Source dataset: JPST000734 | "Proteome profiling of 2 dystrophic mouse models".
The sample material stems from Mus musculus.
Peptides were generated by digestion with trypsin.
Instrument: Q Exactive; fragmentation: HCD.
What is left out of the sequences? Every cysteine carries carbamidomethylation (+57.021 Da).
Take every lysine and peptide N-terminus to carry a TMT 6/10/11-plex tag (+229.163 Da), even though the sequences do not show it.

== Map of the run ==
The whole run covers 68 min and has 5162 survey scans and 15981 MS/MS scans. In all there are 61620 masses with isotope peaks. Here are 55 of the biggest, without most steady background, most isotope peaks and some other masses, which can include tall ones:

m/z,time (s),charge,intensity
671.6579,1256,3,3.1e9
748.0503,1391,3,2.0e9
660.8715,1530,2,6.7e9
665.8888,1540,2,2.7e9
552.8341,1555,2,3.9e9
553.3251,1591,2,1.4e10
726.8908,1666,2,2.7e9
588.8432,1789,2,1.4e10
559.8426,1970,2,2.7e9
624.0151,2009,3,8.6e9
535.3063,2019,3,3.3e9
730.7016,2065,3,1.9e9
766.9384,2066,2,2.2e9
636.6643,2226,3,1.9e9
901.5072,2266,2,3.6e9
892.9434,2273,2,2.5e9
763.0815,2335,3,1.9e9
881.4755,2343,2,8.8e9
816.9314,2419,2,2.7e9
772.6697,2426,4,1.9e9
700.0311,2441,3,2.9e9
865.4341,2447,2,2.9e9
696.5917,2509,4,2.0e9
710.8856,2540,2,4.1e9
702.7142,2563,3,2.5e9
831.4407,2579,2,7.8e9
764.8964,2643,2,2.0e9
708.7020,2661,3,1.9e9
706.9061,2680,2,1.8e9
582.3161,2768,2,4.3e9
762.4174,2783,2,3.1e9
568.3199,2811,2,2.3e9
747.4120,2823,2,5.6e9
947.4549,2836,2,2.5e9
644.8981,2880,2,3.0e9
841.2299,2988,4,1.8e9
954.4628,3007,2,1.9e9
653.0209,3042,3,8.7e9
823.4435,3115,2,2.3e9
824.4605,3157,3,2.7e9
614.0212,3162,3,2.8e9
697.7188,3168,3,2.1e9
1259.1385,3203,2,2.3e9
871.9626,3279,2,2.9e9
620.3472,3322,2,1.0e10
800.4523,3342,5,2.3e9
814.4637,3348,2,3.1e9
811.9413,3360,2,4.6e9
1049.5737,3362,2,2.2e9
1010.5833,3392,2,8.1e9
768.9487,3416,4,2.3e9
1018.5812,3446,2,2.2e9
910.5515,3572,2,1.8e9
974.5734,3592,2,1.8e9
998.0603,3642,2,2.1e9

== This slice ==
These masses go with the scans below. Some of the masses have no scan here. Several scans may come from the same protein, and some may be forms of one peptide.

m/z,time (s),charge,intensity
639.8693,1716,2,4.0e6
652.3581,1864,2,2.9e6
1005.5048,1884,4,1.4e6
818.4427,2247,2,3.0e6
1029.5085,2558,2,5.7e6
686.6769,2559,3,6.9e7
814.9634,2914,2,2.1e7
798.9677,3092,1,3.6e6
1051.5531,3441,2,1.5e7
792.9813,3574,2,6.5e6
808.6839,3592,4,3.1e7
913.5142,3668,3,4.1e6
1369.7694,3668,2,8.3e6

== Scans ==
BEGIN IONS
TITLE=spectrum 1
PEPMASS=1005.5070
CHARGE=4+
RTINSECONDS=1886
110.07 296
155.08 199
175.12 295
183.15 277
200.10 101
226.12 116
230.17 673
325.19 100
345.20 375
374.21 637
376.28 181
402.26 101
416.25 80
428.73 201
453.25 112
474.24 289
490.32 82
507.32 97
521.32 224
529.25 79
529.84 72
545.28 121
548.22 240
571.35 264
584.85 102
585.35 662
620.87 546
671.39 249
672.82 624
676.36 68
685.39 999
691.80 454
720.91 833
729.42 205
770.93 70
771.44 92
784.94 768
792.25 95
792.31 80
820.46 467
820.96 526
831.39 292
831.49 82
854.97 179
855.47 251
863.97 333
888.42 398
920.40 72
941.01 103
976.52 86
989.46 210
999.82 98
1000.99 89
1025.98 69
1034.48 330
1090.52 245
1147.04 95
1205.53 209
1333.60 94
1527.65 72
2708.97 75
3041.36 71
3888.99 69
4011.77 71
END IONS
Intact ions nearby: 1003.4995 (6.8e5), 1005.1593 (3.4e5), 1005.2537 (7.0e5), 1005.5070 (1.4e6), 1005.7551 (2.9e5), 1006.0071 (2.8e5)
Possible sequences: {"DEKPIQAEAQASPGAPINQSGHQDTTGPGSTDAQR at M+1": "favoured", "DEKPIQAEAQASPGAPIN[Deamidated]QSGHQDTTGPGSTDAQR": "outside chance"}
Marked peaks (best match): 175.12 (y(1) +R), 374.21 (y(3) +AQ), 831.39 (y(8)), 888.42 (y(9) +G), 989.46 (y(10) +T), 1090.52 (y(11) +T), 1205.53 (y(12) +D), 1333.60 (y(13) +Q), 345.20 (b(1) +D), 474.24 (b(2) +E), 831.49 (b(3) +K), 416.25 (b(3)++), 521.32 (b(5)++ +PI), 585.35 (b(6)++ +Q), 620.87 (b(7)++ +A), 685.39 (b(8)++ +E), 720.91 (b(9)++ +A), 784.94 (b(10)++ +Q), 820.46 (b(11)++ +A), 863.97 (b(12)++ +S), 941.01 (b(14)++ +PG), 976.52 (b(15)++ +A), 920.40 (y(18)-NH3++), 854.97 (b(12)-H2O++), 855.47 (b(12)-NH3++), 1000.99 (parent-NH3++++), 155.08 (internal PG), 200.10 (internal QA), 226.12 (internal PGA), 325.19 (internal PIN), 453.25 (internal PINQ), 110.07 (Imm-H), 230.17 (intact tag), 820.96 (b(11)++ iso1)

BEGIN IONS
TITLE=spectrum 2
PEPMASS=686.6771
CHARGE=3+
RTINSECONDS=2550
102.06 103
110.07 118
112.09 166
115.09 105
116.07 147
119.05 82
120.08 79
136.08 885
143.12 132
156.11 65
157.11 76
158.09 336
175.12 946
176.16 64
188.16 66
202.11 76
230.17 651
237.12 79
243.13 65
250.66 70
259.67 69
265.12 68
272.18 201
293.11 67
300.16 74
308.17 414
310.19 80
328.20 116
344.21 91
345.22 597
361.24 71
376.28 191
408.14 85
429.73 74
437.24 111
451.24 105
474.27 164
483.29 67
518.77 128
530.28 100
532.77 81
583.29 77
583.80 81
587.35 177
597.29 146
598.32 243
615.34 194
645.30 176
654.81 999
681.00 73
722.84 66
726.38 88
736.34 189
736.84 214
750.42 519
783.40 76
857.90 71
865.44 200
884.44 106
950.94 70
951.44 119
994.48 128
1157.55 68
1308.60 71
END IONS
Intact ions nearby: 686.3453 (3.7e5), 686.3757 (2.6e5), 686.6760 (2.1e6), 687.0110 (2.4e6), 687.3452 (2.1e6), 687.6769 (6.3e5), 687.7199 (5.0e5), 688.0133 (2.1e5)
Possible sequences: {"NRDQGTYEDYLEGLR": "secure"}
Marked peaks: 175.12 (y(1) +R), 345.22 (y(3) +GL), 474.27 (y(4) +E), 587.35 (y(5) +L), 750.42 (y(6) +Y), 865.44 (y(7) +D), 994.48 (y(8) +E), 1157.55 (y(9) +Y), 857.90 (y(14)++), 344.21 (b(1) +N), 250.66 (b(2)++ +R), 615.34 (b(3) +D), 308.17 (b(3)++), 451.24 (b(6)++ +QGT), 532.77 (b(7)++ +Y), 597.29 (b(8)++ +E), 1308.60 (b(9) +D), 654.81 (b(9)++), 736.34 (b(10)++ +Y), 157.11 (y(1)-H2O), 158.09 (y(1)-NH3), 328.20 (y(3)-NH3), 483.29 (b(2)-NH3), 598.32 (b(3)-NH3), 726.38 (b(4)-NH3), 783.40 (b(5)-NH3), 884.44 (b(6)-NH3), 681.00 (parent-NH3+++), 237.12 (internal TY-CO), 243.13 (internal LE), 265.12 (internal TY), 293.11 (internal YE), 300.16 (internal LEG), 408.14 (internal YED), 102.06 (Imm-E), 112.09 (Imm-R-NH3), 136.08 (Imm-Y), 230.17 (intact tag), 736.84 (b(10)++ iso1)

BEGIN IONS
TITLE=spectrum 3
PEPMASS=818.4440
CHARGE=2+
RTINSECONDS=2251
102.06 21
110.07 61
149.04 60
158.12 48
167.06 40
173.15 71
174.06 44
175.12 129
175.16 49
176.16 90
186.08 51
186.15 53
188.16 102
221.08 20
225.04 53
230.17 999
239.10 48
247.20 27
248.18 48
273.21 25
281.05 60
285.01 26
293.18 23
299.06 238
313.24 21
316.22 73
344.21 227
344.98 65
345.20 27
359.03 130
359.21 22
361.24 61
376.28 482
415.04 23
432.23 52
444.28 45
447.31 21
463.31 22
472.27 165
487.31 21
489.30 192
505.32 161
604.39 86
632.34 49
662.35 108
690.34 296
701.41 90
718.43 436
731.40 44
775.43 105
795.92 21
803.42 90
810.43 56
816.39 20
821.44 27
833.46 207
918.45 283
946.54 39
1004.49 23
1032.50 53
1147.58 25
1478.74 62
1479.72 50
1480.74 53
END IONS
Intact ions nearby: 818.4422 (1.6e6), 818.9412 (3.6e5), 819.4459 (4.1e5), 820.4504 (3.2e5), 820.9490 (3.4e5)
Possible sequences: {"NQW[Dioxidation]IDNVEK": "probable"}
Marked peaks: 376.28 (y(1) +K), 505.32 (y(2) +E), 604.39 (y(3) +V), 718.43 (y(4) +N), 833.46 (y(5) +D), 946.54 (y(6) +I), 344.21 (b(1) +N), 472.27 (b(2) +Q), 690.34 (b(3) +W[Dioxidation]), 803.42 (b(4) +I), 918.45 (b(5) +D), 1032.50 (b(6) +N), 487.31 (y(2)-H2O), 701.41 (y(4)-NH3), 1147.58 (y(7)-NH3), 316.22 (a(1)), 444.28 (a(2)), 662.35 (a(3)), 775.43 (a(4)), 102.06 (Imm-E), 230.17 (intact tag)

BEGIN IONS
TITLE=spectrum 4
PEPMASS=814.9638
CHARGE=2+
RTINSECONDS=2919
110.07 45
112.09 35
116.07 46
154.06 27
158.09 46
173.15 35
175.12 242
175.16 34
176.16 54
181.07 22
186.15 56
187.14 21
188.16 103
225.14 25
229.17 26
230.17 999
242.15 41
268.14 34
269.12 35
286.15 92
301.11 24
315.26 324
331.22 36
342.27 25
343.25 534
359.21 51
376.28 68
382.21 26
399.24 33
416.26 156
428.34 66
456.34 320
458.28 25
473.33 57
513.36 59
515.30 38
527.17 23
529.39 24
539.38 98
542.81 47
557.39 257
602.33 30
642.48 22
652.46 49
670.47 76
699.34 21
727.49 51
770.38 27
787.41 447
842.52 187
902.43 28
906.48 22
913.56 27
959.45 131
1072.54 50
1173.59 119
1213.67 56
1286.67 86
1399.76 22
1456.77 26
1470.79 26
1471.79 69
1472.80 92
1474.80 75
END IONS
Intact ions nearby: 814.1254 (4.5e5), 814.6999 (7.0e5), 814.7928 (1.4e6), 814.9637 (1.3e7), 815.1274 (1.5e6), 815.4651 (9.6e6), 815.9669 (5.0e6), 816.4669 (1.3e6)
Possible sequences: {"LLTIGDANGEIQR": "secure"}
Marked peaks: 175.12 (y(1) +R), 416.26 (y(3) +IQ), 602.33 (y(5) +GE), 787.41 (y(7) +AN), 902.43 (y(8) +D), 959.45 (y(9) +G), 1072.54 (y(10) +I), 1173.59 (y(11) +T), 1286.67 (y(12) +L), 343.25 (b(1) +L), 456.34 (b(2) +L), 557.39 (b(3) +T), 670.47 (b(4) +I), 727.49 (b(5) +G), 842.52 (b(6) +D), 913.56 (b(7) +A), 1213.67 (b(10) +NGE), 158.09 (y(1)-NH3), 286.15 (y(2)-NH3), 399.24 (y(3)-NH3), 699.34 (y(6)-NH3), 770.38 (y(7)-NH3), 539.38 (b(3)-H2O), 652.46 (b(4)-H2O), 315.26 (a(1)), 428.34 (a(2)), 529.39 (a(3)), 642.48 (a(4)), 242.15 (internal IQ), 301.11 (internal DAN), 112.09 (Imm-R-NH3), 230.17 (intact tag)

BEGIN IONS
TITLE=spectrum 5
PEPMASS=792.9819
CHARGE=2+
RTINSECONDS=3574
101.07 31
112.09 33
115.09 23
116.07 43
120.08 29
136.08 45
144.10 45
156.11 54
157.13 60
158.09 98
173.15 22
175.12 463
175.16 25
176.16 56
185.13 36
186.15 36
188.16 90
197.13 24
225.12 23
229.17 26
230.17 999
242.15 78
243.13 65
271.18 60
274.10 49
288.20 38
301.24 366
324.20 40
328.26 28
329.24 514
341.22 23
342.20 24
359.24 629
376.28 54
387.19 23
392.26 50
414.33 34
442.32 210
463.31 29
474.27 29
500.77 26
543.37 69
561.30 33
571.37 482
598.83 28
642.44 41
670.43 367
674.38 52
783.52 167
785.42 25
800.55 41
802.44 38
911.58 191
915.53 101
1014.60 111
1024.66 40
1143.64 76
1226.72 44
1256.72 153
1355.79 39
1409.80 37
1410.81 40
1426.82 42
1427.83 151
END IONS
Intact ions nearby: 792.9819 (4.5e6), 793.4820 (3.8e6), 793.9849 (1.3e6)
Possible sequences: {"VLEVLQLSDALR": "secure"}
Marked peaks: 175.12 (y(1) +R), 288.20 (y(2) +L), 359.24 (y(3) +A), 474.27 (y(4) +D), 561.30 (y(5) +S), 674.38 (y(6) +L), 802.44 (y(7) +Q), 915.53 (y(8) +L), 1014.60 (y(9) +V), 1143.64 (y(10) +E), 1256.72 (y(11) +L), 329.24 (b(1) +V), 442.32 (b(2) +L), 571.37 (b(3) +E), 670.43 (b(4) +V), 783.52 (b(5) +L), 911.58 (b(6) +Q), 1024.66 (b(7) +L), 1226.72 (b(9) +SD), 158.09 (y(1)-NH3), 271.18 (y(2)-NH3), 785.42 (y(7)-NH3), 301.24 (a(1)), 414.33 (a(2)), 543.37 (a(3)), 642.44 (a(4)), 157.13 (internal AL-CO), 185.13 (internal AL), 225.12 (internal LE-H2O), 242.15 (internal LQ), 243.13 (internal LE), 274.10 (internal SDA), 341.22 (internal VLQ), 342.20 (internal LEV), 387.19 (internal LSDA), 101.07 (Imm-Q), 112.09 (Imm-R-NH3), 230.17 (intact tag)

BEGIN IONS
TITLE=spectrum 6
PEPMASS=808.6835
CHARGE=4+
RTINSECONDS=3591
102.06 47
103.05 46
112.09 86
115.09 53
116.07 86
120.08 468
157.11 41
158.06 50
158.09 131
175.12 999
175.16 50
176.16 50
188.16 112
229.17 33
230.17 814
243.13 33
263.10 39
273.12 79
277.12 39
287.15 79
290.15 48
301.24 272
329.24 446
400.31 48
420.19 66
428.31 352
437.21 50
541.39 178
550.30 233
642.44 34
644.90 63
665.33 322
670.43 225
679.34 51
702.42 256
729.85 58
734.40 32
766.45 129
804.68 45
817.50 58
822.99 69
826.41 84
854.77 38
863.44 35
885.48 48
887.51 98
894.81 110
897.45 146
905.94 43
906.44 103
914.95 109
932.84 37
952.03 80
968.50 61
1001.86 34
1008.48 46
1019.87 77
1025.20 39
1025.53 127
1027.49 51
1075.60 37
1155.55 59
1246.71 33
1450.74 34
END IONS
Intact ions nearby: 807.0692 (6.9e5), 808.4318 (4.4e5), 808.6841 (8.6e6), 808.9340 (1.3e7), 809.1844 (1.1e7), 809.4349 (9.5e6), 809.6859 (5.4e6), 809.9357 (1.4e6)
Possible sequences: {"VVIEFNKDQLEEFREAFELFDR": "secure"}
Marked peaks: 175.12 (y(1) +R), 290.15 (y(2) +D), 437.21 (y(3) +F), 550.30 (y(4) +L), 679.34 (y(5) +E), 826.41 (y(6) +F), 897.45 (y(7) +A), 665.33 (y(10)++ +FRE), 729.85 (y(11)++ +E), 914.95 (y(14)++ +QLE), 854.77 (y(18)+++), 968.50 (y(21)+++ +VIE), 329.24 (b(1) +V), 428.31 (b(2) +V), 541.39 (b(3) +I), 670.43 (b(4) +E), 817.50 (b(5) +F), 644.90 (b(7)++ +NK), 702.42 (b(8)++ +D), 766.45 (b(9)++ +Q), 822.99 (b(10)++ +L), 887.51 (b(11)++ +E), 952.03 (b(12)++ +E), 894.81 (b(18)+++), 1019.87 (b(21)+++ +LFD), 157.11 (y(1)-H2O), 158.09 (y(1)-NH3), 273.12 (y(2)-NH3), 420.19 (y(3)-NH3), 1008.48 (y(8)-H2O), 905.94 (y(14)-H2O++), 906.44 (y(14)-NH3++), 301.24 (a(1)), 400.31 (a(2)), 642.44 (a(4)), 243.13 (internal IE), 263.10 (internal FD), 277.12 (internal EF), 734.40 (internal FNKD), 102.06 (Imm-E), 112.09 (Imm-R-NH3), 120.08 (Imm-F), 230.17 (intact tag)

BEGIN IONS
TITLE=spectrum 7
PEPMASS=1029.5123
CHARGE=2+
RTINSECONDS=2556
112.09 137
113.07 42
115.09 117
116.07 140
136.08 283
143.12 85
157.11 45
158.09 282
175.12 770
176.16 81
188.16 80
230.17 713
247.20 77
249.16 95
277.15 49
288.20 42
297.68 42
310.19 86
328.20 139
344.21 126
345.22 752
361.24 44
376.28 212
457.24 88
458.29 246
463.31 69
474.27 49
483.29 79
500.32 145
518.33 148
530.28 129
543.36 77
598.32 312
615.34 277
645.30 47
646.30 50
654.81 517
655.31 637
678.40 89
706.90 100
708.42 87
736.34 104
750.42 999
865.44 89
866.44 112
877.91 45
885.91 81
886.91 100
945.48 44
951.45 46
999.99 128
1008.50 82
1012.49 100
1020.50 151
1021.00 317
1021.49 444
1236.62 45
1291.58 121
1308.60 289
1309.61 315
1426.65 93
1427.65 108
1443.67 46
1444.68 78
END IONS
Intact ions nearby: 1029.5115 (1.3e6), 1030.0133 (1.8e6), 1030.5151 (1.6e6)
The same neutral mass as scan 2, in a different charge state and at about the same time. Recurring here: scan 2's b(9), b(9)++, b(10)++, y(1), y(3), y(4), y(6) and y(7).
Possible sequences: {"NRDQGTYEDYLEGLR": "secure"}
Marked peaks: 175.12 (y(1) +R), 288.20 (y(2) +L), 345.22 (y(3) +G), 474.27 (y(4) +E), 750.42 (y(6) +YL), 865.44 (y(7) +D), 1443.67 (y(12)), 344.21 (b(1) +N), 500.32 (b(2) +R), 615.34 (b(3) +D), 1308.60 (b(9)), 654.81 (b(9)++), 736.34 (b(10)++ +Y), 885.91 (b(13)++ +LEG), 157.11 (y(1)-H2O), 158.09 (y(1)-NH3), 328.20 (y(3)-NH3), 457.24 (y(4)-NH3), 1426.65 (y(12)-NH3), 483.29 (b(2)-NH3), 598.32 (b(3)-NH3), 1291.58 (b(9)-NH3), 1020.50 (parent-H2O++), 1021.00 (parent-NH3++), 249.16 (internal YL-CO), 277.15 (internal YL), 112.09 (Imm-R-NH3), 136.08 (Imm-Y), 230.17 (intact tag), 655.31 (b(9)++ iso1), 1309.61 (b(9) iso1), 1427.65 (y(12)-NH3 iso1), 1444.68 (y(12) iso1)

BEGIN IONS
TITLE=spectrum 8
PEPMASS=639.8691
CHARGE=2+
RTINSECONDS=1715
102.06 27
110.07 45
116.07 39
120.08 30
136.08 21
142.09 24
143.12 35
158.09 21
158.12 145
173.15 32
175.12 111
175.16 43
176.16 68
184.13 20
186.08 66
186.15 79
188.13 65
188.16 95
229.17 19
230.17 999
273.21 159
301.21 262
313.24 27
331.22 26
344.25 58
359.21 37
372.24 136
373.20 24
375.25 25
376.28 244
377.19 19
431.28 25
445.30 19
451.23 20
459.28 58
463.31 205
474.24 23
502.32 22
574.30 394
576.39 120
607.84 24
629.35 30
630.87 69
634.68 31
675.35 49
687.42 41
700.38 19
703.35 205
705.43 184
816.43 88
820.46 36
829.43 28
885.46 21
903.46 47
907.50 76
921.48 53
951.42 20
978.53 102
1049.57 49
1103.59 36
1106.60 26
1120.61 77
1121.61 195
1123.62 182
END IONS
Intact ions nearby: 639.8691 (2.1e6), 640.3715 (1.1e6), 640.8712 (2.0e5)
Possible sequences: {"AASDELSK": "secure"}
Marked peaks: 376.28 (y(1) +K), 463.31 (y(2) +S), 576.39 (y(3) +L), 705.43 (y(4) +E), 820.46 (y(5) +D), 907.50 (y(6) +S), 978.53 (y(7) +A), 301.21 (b(1) +A), 372.24 (b(2) +A), 459.28 (b(3) +S), 574.30 (b(4) +D), 703.35 (b(5) +E), 816.43 (b(6) +L), 903.46 (b(7) +S), 445.30 (y(2)-H2O), 687.42 (y(4)-H2O), 885.46 (b(7)-H2O), 273.21 (a(1)), 344.25 (a(2)), 431.28 (a(3)), 675.35 (a(5)), 630.87 (parent-H2O++), 102.06 (Imm-E), 230.17 (intact tag)

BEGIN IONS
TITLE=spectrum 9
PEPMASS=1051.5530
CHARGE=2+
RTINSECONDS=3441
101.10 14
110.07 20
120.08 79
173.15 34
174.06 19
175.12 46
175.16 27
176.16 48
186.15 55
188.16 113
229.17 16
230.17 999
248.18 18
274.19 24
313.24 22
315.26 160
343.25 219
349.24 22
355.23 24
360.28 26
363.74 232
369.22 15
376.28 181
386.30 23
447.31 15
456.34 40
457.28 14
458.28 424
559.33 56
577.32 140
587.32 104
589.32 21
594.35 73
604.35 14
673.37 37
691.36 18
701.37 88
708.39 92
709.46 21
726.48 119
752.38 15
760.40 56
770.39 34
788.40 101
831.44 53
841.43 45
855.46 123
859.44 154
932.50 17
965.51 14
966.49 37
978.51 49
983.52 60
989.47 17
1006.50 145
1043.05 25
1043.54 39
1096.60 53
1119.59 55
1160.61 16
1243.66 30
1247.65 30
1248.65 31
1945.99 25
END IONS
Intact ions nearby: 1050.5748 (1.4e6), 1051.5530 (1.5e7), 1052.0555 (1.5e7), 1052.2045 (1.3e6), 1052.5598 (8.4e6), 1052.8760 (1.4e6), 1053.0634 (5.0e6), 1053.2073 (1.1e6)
Possible sequences: {"LDENSAFLQFNW[Dioxidation]K": "probable"}
Marked peaks: 376.28 (y(1) +K), 594.35 (y(2) +W[Dioxidation]), 708.39 (y(3) +N), 855.46 (y(4) +F), 983.52 (y(5) +Q), 1096.60 (y(6) +L), 1243.66 (y(7) +F), 343.25 (b(1) +L), 458.28 (b(2) +D), 587.32 (b(3) +E), 701.37 (b(4) +N), 788.40 (b(5) +S), 859.44 (b(6) +A), 1006.50 (b(7) +F), 1119.59 (b(8) +L), 1247.65 (b(9) +Q), 577.32 (y(2)-NH3), 691.36 (y(3)-NH3), 966.49 (y(5)-NH3), 770.39 (b(5)-H2O), 841.43 (b(6)-H2O), 989.47 (b(7)-NH3), 315.26 (a(1)), 559.33 (a(3)), 673.37 (a(4)), 760.40 (a(5)), 831.44 (a(6)), 978.51 (a(7)), 1043.05 (parent-NH3++), 120.08 (Imm-F), 230.17 (intact tag), 1248.65 (b(9) iso1)

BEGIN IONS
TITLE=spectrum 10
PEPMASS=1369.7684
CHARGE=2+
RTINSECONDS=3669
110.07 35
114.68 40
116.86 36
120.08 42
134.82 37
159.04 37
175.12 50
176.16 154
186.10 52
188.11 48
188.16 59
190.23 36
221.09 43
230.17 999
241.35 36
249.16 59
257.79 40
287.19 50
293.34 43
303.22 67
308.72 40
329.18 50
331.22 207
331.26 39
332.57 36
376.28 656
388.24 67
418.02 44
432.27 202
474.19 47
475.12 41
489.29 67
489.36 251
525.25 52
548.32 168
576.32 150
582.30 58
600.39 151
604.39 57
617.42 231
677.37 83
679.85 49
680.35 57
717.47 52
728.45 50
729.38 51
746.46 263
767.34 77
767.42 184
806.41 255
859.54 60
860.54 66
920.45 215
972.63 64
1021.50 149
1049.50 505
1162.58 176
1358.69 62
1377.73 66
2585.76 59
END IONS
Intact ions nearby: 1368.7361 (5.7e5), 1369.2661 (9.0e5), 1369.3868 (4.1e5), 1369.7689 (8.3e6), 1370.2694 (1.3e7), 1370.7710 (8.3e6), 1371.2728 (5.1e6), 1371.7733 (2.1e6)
Possible sequences: {"TTGSTENEILTVQYLLEQIK": "secure"}
Marked peaks: 376.28 (y(1) +K), 489.36 (y(2) +I), 617.42 (y(3) +Q), 746.46 (y(4) +E), 859.54 (y(5) +L), 972.63 (y(6) +L), 331.22 (b(1) +T), 432.27 (b(2) +T), 489.29 (b(3) +G), 576.32 (b(4) +S), 677.37 (b(5) +T), 806.41 (b(6) +E), 920.45 (b(7) +N), 1049.50 (b(8) +E), 1162.58 (b(9) +I), 600.39 (y(3)-NH3), 728.45 (y(4)-H2O), 1358.69 (b(11)-H2O), 303.22 (a(1)), 548.32 (a(4)), 1021.50 (a(8)), 329.18 (internal TVQ), 474.19 (internal TENE), 230.17 (intact tag), 860.54 (y(5) iso1)

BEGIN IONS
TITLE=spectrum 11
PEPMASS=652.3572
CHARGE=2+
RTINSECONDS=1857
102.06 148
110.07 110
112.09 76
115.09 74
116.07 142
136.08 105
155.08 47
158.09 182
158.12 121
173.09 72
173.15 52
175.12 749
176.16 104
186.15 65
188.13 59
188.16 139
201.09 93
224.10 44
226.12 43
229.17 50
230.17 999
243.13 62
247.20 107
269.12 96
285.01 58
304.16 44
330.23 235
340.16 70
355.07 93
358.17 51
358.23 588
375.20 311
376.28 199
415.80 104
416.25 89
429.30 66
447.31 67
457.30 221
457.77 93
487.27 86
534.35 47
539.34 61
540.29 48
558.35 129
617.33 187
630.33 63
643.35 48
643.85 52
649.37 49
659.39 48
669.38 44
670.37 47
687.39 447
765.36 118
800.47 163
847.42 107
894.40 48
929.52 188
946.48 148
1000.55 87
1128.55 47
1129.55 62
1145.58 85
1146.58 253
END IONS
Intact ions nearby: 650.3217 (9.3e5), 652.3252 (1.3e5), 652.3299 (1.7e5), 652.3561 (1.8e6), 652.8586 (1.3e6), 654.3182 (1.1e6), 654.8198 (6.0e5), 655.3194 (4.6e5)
Possible sequences: {"QVTELEAER": "secure"}
Marked peaks: 175.12 (y(1) +R), 304.16 (y(2) +E), 375.20 (y(3) +A), 617.33 (y(5) +LE), 847.42 (y(7) +TE), 946.48 (y(8) +V), 358.23 (b(1) +Q), 457.30 (b(2) +V), 558.35 (b(3) +T), 687.39 (b(4) +E), 800.47 (b(5) +L), 929.52 (b(6) +E), 1000.55 (b(7) +A), 158.09 (y(1)-NH3), 358.17 (y(3)-NH3), 669.38 (b(4)-H2O), 330.23 (a(1)), 429.30 (a(2)), 659.39 (a(4)), 643.35 (parent-H2O++), 643.85 (parent-NH3++), 173.09 (internal EA-CO), 201.09 (internal EA), 243.13 (internal EL), 102.06 (Imm-E), 112.09 (Imm-R-NH3), 230.17 (intact tag)

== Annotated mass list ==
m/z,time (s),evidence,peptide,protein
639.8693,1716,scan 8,AASDELSK,Vcl
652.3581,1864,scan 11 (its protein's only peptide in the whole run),QVTELEAER,Tnip1 (rests on one peptide)
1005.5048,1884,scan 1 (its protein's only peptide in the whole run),DEKPIQAEAQASPGAPINQSGHQDTTGPGSTDAQR at M+1 (uncertain),Lrrfip1 (rests on one peptide)
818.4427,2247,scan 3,NQW[Dioxidation]IDNVEK,Vcl
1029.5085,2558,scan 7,NRDQGTYEDYLEGLR,Myl6b
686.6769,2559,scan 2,NRDQGTYEDYLEGLR,Myl6b
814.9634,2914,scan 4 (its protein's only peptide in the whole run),LLTIGDANGEIQR,Carm1 (rests on one peptide)
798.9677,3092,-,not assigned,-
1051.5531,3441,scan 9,LDENSAFLQFNW[Dioxidation]K,Sptan1
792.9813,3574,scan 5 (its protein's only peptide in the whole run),VLEVLQLSDALR,Cars1 (rests on one peptide)
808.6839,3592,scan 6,VVIEFNKDQLEEFREAFELFDR,Myl6b
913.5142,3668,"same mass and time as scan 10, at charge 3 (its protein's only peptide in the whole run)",TTGSTENEILTVQYLLEQIK,Ermp1 (rests on one peptide)
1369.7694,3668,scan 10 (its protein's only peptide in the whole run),TTGSTENEILTVQYLLEQIK,Ermp1 (rests on one peptide)

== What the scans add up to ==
- Scans 2, 6 and 7: 2 peptides of Myosin light chain 6B (Myl6b, Q8CI43). These scans cover residues 56-77 and 136-150 of its 207 residues.
- Scans 3 and 8: 2 peptides of Vinculin (Vcl, Q64727). These scans cover residues 700-708 and 785-792 of its 1066 residues.